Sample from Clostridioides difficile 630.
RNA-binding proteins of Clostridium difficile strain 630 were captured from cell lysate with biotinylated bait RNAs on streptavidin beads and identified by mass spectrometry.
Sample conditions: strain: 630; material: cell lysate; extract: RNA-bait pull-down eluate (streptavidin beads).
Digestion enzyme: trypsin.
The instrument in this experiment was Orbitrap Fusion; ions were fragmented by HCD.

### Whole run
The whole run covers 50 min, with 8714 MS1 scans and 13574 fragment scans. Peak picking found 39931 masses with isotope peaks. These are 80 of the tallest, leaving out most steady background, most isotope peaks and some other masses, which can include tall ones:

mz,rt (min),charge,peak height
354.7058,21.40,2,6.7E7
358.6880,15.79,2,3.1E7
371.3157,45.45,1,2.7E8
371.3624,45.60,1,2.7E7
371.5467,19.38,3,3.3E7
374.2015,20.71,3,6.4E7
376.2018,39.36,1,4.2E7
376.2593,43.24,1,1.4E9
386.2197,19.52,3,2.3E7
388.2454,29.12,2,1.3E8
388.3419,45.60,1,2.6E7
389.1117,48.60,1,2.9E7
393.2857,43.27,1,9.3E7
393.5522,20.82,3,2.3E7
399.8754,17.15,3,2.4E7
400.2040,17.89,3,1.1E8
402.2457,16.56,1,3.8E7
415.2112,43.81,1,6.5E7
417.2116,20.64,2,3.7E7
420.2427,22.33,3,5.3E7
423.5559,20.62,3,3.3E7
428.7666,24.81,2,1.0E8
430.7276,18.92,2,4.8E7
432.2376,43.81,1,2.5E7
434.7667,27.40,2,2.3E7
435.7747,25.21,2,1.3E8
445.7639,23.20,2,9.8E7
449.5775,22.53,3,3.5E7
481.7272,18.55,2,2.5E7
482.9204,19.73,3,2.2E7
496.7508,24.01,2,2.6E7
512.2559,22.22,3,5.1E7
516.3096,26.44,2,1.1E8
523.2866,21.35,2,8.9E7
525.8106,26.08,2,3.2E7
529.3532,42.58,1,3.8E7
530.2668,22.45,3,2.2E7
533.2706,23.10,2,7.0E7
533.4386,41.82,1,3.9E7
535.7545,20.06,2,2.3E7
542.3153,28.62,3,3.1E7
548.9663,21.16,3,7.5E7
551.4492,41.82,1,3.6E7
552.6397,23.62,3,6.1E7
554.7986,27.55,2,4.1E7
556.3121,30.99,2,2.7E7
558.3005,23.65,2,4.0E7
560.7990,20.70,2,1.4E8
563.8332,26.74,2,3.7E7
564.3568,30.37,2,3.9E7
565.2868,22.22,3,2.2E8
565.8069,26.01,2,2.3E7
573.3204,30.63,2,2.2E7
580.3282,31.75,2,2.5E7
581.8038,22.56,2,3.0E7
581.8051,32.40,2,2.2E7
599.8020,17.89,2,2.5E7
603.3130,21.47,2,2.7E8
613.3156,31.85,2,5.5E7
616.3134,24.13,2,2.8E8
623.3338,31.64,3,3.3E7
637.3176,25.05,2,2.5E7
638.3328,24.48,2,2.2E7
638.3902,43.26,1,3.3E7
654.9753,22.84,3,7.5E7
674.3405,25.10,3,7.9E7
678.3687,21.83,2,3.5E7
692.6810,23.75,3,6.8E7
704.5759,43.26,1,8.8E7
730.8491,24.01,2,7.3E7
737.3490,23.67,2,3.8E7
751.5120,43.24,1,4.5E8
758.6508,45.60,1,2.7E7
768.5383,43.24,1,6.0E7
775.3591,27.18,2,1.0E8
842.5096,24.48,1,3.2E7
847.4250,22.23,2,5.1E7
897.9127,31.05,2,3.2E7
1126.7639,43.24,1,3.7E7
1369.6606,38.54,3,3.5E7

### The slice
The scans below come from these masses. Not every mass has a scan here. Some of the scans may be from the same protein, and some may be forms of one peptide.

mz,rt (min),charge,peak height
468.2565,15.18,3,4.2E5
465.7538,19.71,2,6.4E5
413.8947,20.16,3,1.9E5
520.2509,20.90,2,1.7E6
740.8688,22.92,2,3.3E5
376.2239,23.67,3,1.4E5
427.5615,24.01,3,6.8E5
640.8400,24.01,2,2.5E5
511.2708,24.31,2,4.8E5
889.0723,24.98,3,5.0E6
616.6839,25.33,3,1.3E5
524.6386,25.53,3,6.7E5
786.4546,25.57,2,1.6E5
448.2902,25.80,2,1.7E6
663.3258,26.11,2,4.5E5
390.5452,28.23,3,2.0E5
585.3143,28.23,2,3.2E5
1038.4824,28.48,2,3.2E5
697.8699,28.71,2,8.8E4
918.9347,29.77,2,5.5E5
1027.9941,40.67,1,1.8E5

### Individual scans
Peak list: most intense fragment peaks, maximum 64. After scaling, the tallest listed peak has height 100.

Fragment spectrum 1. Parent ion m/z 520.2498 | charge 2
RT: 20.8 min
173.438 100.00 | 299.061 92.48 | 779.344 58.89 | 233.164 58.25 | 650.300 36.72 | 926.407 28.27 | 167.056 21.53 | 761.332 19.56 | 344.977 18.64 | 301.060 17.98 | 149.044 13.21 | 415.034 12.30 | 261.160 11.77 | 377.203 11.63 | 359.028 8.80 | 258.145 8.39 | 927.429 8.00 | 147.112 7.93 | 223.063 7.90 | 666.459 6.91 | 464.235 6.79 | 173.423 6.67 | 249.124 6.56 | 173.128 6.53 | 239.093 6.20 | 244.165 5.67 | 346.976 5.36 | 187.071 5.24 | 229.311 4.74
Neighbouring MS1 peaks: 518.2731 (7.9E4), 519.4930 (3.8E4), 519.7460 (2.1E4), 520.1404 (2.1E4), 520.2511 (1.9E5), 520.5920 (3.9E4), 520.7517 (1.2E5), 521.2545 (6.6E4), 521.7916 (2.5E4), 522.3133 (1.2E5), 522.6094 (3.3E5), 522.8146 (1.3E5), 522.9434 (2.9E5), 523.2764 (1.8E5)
Call: LFEGESTEK (very high)
From: Iron-sulfur cluster carrier protein (CD630_17300, Q186T9)
Interpreted peaks:
779.344: y_7
233.164: a_2
650.300: y_6
926.407: y_8
761.332: y_7-H2O
261.160: b_2
377.203: y_3
258.145: y_2-H2O
147.112: y_1
464.235: y_4
187.071: internal EG

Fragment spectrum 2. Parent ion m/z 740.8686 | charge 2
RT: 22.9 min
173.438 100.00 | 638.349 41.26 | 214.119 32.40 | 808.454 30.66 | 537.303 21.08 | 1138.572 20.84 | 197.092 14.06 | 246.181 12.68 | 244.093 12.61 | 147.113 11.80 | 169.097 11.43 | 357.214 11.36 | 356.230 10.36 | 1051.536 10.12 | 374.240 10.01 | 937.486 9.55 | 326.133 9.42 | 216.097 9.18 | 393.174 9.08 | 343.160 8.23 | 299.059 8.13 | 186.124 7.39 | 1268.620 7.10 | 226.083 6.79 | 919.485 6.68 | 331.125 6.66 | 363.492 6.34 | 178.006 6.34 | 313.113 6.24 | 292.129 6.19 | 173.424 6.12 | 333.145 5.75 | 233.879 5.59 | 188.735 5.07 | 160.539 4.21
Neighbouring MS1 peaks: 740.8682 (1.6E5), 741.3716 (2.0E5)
Call: VNESNEGITYQVK (very high)
From: Lipoprotein (CD630_16870, Q186P2)
Interpreted peaks:
638.349: y_5
214.119: b_2
808.454: y_7
537.303: y_4
1138.572: y_10
197.092: b_2-NH3
246.181: y_2
244.093: internal NE
147.113: y_1
357.214: y_3-NH3
356.230: y_3-H2O
1051.536: y_9
374.240: y_3
937.486: y_8
326.133: b_3-NH3
216.097: internal NE-CO
393.174: internal TYQ
343.160: b_3
186.124: a_2
226.083: internal NE-H2O
919.485: y_8-H2O
331.125: internal NES
313.113: internal NES-H2O
292.129: internal YQ

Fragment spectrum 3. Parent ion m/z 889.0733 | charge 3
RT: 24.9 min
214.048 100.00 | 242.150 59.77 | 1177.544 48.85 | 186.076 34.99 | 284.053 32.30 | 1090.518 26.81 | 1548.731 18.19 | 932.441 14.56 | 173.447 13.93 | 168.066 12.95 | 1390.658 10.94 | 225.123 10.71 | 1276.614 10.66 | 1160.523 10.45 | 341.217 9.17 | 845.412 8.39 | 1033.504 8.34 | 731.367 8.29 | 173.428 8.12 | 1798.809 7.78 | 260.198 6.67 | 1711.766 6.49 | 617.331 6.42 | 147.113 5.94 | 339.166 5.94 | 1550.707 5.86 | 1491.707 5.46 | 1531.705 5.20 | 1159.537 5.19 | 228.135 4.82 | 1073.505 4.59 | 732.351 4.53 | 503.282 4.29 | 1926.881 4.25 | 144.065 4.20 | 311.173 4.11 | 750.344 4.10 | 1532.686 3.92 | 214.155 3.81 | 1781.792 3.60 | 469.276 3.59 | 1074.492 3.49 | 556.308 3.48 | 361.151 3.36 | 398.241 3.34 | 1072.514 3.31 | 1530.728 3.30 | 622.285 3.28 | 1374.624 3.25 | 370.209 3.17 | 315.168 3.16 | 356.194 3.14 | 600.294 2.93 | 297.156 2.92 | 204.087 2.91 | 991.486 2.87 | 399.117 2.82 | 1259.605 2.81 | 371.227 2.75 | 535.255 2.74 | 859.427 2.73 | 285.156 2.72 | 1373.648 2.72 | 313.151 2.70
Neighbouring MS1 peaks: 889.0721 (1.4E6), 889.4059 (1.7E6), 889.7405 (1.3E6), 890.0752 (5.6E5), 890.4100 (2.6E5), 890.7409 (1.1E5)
Call: not identified

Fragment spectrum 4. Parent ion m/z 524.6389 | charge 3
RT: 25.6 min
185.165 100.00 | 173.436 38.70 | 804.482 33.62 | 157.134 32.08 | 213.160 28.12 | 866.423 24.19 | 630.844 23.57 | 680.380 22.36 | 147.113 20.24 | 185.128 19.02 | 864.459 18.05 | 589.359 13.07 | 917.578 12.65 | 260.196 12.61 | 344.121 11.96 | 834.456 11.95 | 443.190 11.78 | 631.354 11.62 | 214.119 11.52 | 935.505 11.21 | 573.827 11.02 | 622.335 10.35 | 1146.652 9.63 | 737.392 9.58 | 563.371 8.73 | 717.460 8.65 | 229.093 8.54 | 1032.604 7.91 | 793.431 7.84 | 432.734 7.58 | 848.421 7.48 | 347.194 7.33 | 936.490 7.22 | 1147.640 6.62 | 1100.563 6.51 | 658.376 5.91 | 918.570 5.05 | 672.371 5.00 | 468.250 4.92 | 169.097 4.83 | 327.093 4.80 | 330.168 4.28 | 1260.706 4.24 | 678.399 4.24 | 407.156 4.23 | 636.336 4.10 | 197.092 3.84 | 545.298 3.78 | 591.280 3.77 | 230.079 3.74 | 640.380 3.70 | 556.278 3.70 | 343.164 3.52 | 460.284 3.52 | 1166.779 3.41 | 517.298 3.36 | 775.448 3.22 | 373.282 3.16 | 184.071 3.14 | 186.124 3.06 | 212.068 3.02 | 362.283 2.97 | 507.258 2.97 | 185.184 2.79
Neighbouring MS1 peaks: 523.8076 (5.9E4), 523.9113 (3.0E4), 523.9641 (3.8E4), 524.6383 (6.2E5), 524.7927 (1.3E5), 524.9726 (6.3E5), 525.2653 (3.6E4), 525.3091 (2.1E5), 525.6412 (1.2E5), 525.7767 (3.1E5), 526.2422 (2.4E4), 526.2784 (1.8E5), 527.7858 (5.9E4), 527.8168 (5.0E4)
Call: VIVNNDISKSELLK (very high)
From: Cyclopropane-fatty-acyl-phospholipid synthase (cfa, Q18CS1)
Interpreted peaks:
185.165: a_2
804.482: y_7
213.160: b_2
630.844: y_11^2
680.380: y_12^2
147.113: y_1
589.359: y_5
917.578: y_8
260.196: y_2
344.121: internal NND
443.190: internal VNND
214.119: internal VN
573.827: y_10^2
622.335: y_11-NH3^2
1146.652: y_10
717.460: y_6
229.093: internal NN
1032.604: y_9
330.168: internal SEL
230.079: internal ND
343.164: internal NDI
373.282: y_3
186.124: internal VN-CO

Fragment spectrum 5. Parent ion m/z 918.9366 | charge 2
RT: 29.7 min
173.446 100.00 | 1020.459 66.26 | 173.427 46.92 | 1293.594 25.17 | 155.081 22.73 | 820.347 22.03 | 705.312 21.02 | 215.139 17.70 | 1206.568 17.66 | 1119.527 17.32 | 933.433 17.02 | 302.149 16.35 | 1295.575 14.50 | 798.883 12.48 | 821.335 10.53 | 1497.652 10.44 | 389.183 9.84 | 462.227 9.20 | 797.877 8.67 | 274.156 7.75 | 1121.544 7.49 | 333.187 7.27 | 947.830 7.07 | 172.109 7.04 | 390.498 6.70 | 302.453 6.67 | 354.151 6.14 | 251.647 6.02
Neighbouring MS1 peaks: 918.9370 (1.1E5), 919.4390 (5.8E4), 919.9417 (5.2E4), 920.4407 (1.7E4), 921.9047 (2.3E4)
Call: EIPGFSSVSIDNEETGR (very high)
From: Transcriptional regulator, LacI family (CD630_07960, Q189Z4)
Interpreted peaks:
1020.459: y_9
1293.594: y_12
155.081: internal PG
820.347: y_7
705.312: y_6
215.139: a_2
1206.568: y_11
1119.527: y_10
933.433: y_8
302.149: internal PGF
1497.652: y_14
389.183: internal PGFS
462.227: y_4
797.877: y_15^2
333.187: y_3

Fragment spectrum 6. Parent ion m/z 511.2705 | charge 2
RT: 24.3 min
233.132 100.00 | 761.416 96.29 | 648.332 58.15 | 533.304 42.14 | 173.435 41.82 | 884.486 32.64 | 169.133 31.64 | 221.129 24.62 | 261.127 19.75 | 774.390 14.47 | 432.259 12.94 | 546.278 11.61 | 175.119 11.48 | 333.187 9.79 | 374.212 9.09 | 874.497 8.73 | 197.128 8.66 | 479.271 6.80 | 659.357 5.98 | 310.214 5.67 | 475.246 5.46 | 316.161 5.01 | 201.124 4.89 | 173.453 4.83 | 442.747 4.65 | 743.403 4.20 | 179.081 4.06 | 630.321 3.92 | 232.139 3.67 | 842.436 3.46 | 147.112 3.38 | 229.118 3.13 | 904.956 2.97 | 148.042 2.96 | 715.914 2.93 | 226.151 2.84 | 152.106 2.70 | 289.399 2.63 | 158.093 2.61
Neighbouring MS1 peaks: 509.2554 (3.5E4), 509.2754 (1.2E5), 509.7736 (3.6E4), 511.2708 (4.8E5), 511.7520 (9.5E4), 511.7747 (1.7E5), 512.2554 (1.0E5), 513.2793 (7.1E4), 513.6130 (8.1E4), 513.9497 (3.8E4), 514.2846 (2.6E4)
Call: M[+15.9949]IIDTVTGR (very high)
From: Transcriptional regulator, LacI family (CD630_07960, Q189Z4)
Interpreted peaks:
233.132: a_2
761.416: y_7
648.332: y_6
533.304: y_5
261.127: b_2
432.259: y_4
175.119: y_1
333.187: y_3
374.212: b_3
874.497: y_8
197.128: b_2-CH4SO
479.271: precursor-CH4SO^2
310.214: b_3-CH4SO
316.161: y_3-NH3
201.124: internal TV
743.403: y_7-H2O
630.321: y_6-H2O
232.139: y_2
229.118: internal ID
158.093: y_1-NH3

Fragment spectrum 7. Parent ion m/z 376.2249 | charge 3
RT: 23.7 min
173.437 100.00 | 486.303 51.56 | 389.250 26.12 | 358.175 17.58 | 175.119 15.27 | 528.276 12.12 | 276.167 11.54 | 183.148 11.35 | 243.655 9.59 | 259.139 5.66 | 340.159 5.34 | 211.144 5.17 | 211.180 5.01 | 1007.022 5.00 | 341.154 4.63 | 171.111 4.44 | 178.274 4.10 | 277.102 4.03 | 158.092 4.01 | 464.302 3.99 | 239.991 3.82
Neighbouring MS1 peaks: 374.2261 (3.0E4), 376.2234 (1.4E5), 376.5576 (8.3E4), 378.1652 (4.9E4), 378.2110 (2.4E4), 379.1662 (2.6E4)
Call: GIKNDLPLTR (very high)
From: Cyclopropane-fatty-acyl-phospholipid synthase (cfa, Q18CS1)
Interpreted peaks:
486.303: y_4
389.250: y_3
175.119: y_1
528.276: b_5
276.167: y_2
183.148: internal LP-CO
243.655: y_4^2
259.139: y_2-NH3
211.144: internal LP
171.111: b_2
158.092: y_1-NH3

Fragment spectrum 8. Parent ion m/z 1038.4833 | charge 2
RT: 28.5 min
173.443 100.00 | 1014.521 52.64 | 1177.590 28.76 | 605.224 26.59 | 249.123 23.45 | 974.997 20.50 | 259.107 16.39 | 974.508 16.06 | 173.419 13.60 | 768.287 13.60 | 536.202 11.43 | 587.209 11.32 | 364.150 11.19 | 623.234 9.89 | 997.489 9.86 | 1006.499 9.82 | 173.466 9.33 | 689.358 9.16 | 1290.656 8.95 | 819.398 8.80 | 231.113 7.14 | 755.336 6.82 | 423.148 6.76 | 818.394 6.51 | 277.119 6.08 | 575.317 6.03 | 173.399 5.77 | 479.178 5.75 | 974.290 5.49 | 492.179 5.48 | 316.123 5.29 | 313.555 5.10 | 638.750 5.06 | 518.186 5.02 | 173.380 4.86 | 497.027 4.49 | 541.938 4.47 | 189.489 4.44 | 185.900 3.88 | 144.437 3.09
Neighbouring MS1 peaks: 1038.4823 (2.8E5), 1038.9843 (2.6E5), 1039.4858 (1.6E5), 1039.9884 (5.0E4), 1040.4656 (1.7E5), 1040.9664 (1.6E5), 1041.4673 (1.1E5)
Call: [+42.0106]-AYSDGSYIYPVENSNNIK (high)
From: Iron-sulfur cluster carrier protein (CD630_17300, Q186T9)
Interpreted peaks:
1014.521: y_9
1177.590: y_10
605.224: b_6-H2O
249.123: a_2
259.107: b_2-H2O
768.287: b_7-H2O
536.202: b_5
364.150: b_3
623.234: b_6
997.489: y_9-NH3
689.358: y_6
1290.656: y_11
423.148: internal YSDG
818.394: y_7
277.119: b_2
575.317: y_5
479.178: b_4
316.123: internal NSN
518.186: b_5-H2O

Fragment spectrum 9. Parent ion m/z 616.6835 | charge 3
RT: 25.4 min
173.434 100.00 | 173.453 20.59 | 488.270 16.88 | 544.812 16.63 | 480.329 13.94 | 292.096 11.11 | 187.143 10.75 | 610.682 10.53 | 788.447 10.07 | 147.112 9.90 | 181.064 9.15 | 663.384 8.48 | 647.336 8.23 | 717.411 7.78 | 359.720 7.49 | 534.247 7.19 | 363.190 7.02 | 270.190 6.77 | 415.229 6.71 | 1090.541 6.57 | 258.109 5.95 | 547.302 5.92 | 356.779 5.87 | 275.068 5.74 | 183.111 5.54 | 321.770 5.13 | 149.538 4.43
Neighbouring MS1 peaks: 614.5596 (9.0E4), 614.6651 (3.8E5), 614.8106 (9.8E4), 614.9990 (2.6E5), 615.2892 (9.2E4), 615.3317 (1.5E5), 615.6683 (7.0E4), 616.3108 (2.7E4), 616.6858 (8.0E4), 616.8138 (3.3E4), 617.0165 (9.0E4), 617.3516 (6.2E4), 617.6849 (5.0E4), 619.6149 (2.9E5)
Call: RIPLHTQELILNSADK (very high)
From: Transcriptional regulator, LacI family (CD630_07960, Q189Z4)
Interpreted peaks:
488.270: b_8^2
544.812: b_9^2
480.329: b_4
610.682: precursor-H2O^3
147.112: y_1
647.336: y_6
359.720: b_6^2
534.247: y_5
270.190: b_2

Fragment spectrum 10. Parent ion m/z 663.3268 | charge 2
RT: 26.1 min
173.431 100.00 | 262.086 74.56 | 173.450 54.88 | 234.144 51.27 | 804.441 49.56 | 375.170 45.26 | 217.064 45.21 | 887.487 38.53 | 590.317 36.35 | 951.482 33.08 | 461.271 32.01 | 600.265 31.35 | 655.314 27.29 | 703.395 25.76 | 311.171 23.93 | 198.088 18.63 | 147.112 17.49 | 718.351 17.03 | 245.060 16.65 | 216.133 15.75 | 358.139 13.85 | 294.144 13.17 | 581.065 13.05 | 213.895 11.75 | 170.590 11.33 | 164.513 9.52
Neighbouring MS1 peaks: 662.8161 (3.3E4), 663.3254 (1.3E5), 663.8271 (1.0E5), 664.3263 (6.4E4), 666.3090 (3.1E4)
Call: M[+15.9949]NLM[+15.9949]TLENISK (very high)
From: ABC-type transport system, ATP-binding protein (CD630_14050, Q18BS1)
Interpreted peaks:
262.086: b_2
234.144: y_2
804.441: y_7
375.170: b_3
887.487: y_8-CH4SO
590.317: y_5
951.482: y_8
461.271: y_4
703.395: y_6
311.171: b_3-CH4SO
198.088: b_2-CH4SO
147.112: y_1
245.060: b_2-NH3
216.133: y_2-H2O
358.139: b_3-NH3

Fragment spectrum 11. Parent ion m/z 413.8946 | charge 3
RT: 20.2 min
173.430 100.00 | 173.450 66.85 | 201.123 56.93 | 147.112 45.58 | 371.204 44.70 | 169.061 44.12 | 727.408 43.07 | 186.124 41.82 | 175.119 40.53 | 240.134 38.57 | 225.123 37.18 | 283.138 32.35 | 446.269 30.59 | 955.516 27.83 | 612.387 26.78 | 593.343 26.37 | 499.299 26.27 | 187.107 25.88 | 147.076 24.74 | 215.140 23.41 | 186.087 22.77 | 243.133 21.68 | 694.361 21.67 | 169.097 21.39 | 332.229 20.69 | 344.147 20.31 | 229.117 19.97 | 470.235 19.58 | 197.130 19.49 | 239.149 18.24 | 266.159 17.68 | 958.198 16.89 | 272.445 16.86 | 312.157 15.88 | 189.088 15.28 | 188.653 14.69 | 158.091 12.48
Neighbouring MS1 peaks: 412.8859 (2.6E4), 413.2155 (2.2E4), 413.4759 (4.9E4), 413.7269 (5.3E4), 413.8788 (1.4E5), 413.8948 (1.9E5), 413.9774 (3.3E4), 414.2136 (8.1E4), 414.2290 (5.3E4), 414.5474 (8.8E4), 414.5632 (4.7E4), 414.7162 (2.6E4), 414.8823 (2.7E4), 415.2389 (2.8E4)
Call: ANVDIDLKSHK (very high)
From: Lipoprotein (CD630_16870, Q186P2)
Interpreted peaks:
147.112: y_1
371.204: y_3
169.061: b_2-NH3
727.408: y_6
955.516: y_8
612.387: y_5
499.299: y_4
186.087: b_2
344.147: internal DID
266.159: y_2-H2O
158.091: a_2

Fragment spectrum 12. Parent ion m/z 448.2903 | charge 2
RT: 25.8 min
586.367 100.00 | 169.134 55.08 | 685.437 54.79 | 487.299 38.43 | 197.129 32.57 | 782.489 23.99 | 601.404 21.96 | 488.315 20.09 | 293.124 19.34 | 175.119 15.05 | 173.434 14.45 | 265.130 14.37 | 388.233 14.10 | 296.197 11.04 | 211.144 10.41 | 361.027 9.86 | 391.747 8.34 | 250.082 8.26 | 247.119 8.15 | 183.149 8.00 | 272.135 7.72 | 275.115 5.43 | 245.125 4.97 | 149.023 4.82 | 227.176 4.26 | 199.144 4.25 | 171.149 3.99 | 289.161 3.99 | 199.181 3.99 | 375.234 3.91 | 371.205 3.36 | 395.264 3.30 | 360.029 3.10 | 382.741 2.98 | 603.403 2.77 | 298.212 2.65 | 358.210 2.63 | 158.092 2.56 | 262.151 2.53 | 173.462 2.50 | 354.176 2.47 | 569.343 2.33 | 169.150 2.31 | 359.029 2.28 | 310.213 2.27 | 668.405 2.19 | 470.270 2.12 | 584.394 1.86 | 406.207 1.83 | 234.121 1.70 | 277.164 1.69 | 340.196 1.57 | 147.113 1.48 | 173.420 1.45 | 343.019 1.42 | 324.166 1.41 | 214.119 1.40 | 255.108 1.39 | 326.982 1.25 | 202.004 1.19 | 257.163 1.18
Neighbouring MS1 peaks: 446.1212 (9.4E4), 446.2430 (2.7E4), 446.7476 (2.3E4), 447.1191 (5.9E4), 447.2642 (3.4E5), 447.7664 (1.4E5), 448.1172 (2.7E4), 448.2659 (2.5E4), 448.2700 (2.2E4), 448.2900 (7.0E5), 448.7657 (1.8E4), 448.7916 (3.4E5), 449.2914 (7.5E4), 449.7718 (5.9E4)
Call: IPVVVVNR (very high)
From: Transcriptional regulator, LacI family (CD630_07960, Q189Z4)
Interpreted peaks:
586.367: y_5
169.134: internal PV-CO
685.437: y_6
487.299: y_4
197.129: internal PV
782.489: y_7
175.119: y_1
388.233: y_3
296.197: internal PVV
211.144: b_2
391.747: y_7^2
183.149: a_2
272.135: y_2-NH3
199.144: internal VV
171.149: internal VV-CO
289.161: y_2
371.205: y_3-NH3
395.264: internal PVVV
298.212: internal VVV
158.092: y_1-NH3
569.343: y_5-NH3
310.213: b_3
668.405: y_6-NH3
470.270: y_4-NH3
214.119: internal VN

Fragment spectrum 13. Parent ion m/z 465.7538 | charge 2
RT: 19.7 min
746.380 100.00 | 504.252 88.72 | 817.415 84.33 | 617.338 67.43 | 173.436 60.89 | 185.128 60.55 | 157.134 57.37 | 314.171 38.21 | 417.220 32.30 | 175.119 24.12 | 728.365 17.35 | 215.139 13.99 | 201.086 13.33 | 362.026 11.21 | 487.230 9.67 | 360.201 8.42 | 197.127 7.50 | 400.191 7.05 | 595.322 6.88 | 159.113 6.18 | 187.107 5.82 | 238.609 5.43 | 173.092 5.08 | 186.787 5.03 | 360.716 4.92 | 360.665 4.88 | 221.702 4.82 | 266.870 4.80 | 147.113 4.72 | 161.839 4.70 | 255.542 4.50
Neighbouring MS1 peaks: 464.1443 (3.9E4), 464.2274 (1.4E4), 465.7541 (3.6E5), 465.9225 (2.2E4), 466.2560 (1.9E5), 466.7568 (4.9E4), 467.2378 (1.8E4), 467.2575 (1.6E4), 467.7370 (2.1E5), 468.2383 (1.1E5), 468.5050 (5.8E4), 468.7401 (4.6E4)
Call: IAELSGGQR (very high)
From: ABC-type transport system, ATP-binding protein (CD630_14050, Q18BS1)
Interpreted peaks:
746.380: y_7
504.252: y_5
817.415: y_8
617.338: y_6
185.128: b_2
157.134: a_2
314.171: b_3
417.220: y_4
175.119: y_1
728.365: y_7-H2O
201.086: internal AE
487.230: y_5-NH3
360.201: y_3
400.191: y_4-NH3
173.092: internal AE-CO

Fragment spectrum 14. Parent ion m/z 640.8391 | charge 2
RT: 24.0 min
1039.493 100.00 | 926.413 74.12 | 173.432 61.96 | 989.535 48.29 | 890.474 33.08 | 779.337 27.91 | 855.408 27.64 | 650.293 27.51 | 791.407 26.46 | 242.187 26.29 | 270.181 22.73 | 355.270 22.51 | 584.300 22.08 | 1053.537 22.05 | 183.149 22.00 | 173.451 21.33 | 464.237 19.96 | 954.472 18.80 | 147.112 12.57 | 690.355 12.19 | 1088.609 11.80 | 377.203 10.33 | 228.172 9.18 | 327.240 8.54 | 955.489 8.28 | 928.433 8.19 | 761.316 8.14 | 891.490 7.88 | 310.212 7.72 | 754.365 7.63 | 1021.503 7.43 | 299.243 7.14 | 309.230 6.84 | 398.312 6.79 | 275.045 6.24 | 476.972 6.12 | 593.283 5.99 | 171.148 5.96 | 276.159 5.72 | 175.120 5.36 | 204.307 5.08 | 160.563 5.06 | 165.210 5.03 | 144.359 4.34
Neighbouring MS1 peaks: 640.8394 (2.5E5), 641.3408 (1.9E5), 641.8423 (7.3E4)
Against scan 1, this peptide measures about 241.18 Da heavier. Shared peaks include that scan's y_1, y_3, y_4, y_6, y_7 and y_8.
Call: IKLFEGESTEK (very high)
From: Iron-sulfur cluster carrier protein (CD630_17300, Q186T9)
Interpreted peaks:
1039.493: y_9
926.413: y_8
779.337: y_7
650.293: y_6
242.187: b_2
355.270: b_3
584.300: y_10^2
464.237: y_4
147.112: y_1
377.203: y_3
593.283: y_5
276.159: y_2
Likely co-fragmented peptide: KVVVTGVEM[+15.9949]FR (2+), giving y_1 175.120, b_2 228.172, b_3 327.240, y_7 855.408, y_8 954.472, y_9 1053.537

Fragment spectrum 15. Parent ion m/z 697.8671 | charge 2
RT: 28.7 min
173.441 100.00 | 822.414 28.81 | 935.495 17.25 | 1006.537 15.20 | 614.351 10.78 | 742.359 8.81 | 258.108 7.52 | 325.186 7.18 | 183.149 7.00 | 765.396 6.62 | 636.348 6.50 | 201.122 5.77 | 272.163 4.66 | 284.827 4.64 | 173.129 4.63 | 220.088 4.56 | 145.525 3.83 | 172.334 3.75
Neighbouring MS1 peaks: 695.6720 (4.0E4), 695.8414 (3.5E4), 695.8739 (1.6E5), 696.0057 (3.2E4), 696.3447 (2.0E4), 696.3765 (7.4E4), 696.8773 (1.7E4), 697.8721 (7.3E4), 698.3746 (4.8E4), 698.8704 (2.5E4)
Call: STSLALGEAYINR (high)
From: Cyclopropane-fatty-acyl-phospholipid synthase (cfa, Q18CS1)
Interpreted peaks:
822.414: y_7
935.495: y_8
1006.537: y_9
258.108: b_3-H2O
765.396: y_6
636.348: y_5
272.163: internal SLA

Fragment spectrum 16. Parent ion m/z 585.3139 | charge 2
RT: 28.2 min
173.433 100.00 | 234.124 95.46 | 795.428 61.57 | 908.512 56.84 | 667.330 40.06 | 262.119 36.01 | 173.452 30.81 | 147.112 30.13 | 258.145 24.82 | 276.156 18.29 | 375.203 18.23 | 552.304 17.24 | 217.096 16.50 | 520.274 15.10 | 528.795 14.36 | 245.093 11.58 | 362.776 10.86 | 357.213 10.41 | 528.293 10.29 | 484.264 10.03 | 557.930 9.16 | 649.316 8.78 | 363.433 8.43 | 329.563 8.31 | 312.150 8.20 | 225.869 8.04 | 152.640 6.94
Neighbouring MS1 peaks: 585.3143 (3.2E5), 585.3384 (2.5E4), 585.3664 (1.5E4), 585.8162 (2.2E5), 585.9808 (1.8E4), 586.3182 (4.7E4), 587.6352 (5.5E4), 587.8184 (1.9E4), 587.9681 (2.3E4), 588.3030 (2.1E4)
Call: NFLKDYLEK (very high)
From: Cyclopropane-fatty-acyl-phospholipid synthase (cfa, Q18CS1)
Interpreted peaks:
234.124: a_2
795.428: y_6
908.512: y_7
667.330: y_5
262.119: b_2
147.112: y_1
258.145: y_2-H2O
276.156: y_2
375.203: b_3
552.304: y_4
520.274: internal LKDY
245.093: b_2-NH3
357.213: internal LKD
528.293: y_8^2
649.316: y_5-H2O

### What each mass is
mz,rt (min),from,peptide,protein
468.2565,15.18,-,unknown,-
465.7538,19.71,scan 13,IAELSGGQR,"ABC-type transport system, ATP-binding protein (Q18BS1)"
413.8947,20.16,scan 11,ANVDIDLKSHK,Lipoprotein (Q186P2)
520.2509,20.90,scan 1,LFEGESTEK,Iron-sulfur cluster carrier protein (Q186T9)
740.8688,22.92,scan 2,VNESNEGITYQVK,Lipoprotein (Q186P2)
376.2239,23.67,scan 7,GIKNDLPLTR,cfa
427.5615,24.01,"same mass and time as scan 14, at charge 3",IKLFEGESTEK,Iron-sulfur cluster carrier protein (Q186T9)
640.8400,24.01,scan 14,IKLFEGESTEK,Iron-sulfur cluster carrier protein (Q186T9)
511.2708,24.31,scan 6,M[+15.9949]IIDTVTGR,"Transcriptional regulator, LacI family (Q189Z4)"
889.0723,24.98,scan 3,unknown,-
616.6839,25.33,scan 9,RIPLHTQELILNSADK,"Transcriptional regulator, LacI family (Q189Z4)"
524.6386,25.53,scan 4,VIVNNDISKSELLK,cfa
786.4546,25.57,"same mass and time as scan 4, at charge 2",VIVNNDISKSELLK,cfa
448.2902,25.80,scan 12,IPVVVVNR,"Transcriptional regulator, LacI family (Q189Z4)"
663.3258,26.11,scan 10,M[+15.9949]NLM[+15.9949]TLENISK,"ABC-type transport system, ATP-binding protein (Q18BS1)"
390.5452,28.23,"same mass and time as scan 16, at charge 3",NFLKDYLEK,cfa
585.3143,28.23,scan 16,NFLKDYLEK,cfa
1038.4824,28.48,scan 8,[+42.0106]-AYSDGSYIYPVENSNNIK,Iron-sulfur cluster carrier protein (Q186T9)
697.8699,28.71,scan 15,STSLALGEAYINR,cfa
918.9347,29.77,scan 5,EIPGFSSVSIDNEETGR,"Transcriptional regulator, LacI family (Q189Z4)"
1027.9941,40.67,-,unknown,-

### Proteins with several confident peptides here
- Scans 1, 8 and 14: 3 peptides of Iron-sulfur cluster carrier protein (CD630_17300, Q186T9). These scans cover residues 85-102 and 214-224 of its 270 residues.
- Scans 2 and 11: 2 peptides of Lipoprotein (CD630_16870, Q186P2). These scans cover residues 184-196 and 266-276 of its 281 residues.
- Scans 4, 7, 15 and 16: 4 peptides of Cyclopropane-fatty-acyl-phospholipid synthase (cfa, Q18CS1). These scans cover residues 6-14, 41-67 and 378-387 of its 395 residues.
- Scans 5, 6, 9 and 12: 4 peptides of Transcriptional regulator, LacI family (CD630_07960, Q189Z4). These scans cover residues 30-45, 139-163 and 301-309 of its 334 residues.
- Scans 10 and 13: 2 peptides of ABC-type transport system, ATP-binding protein (CD630_14050, Q18BS1). These scans cover residues 1-11 and 155-163 of its 639 residues.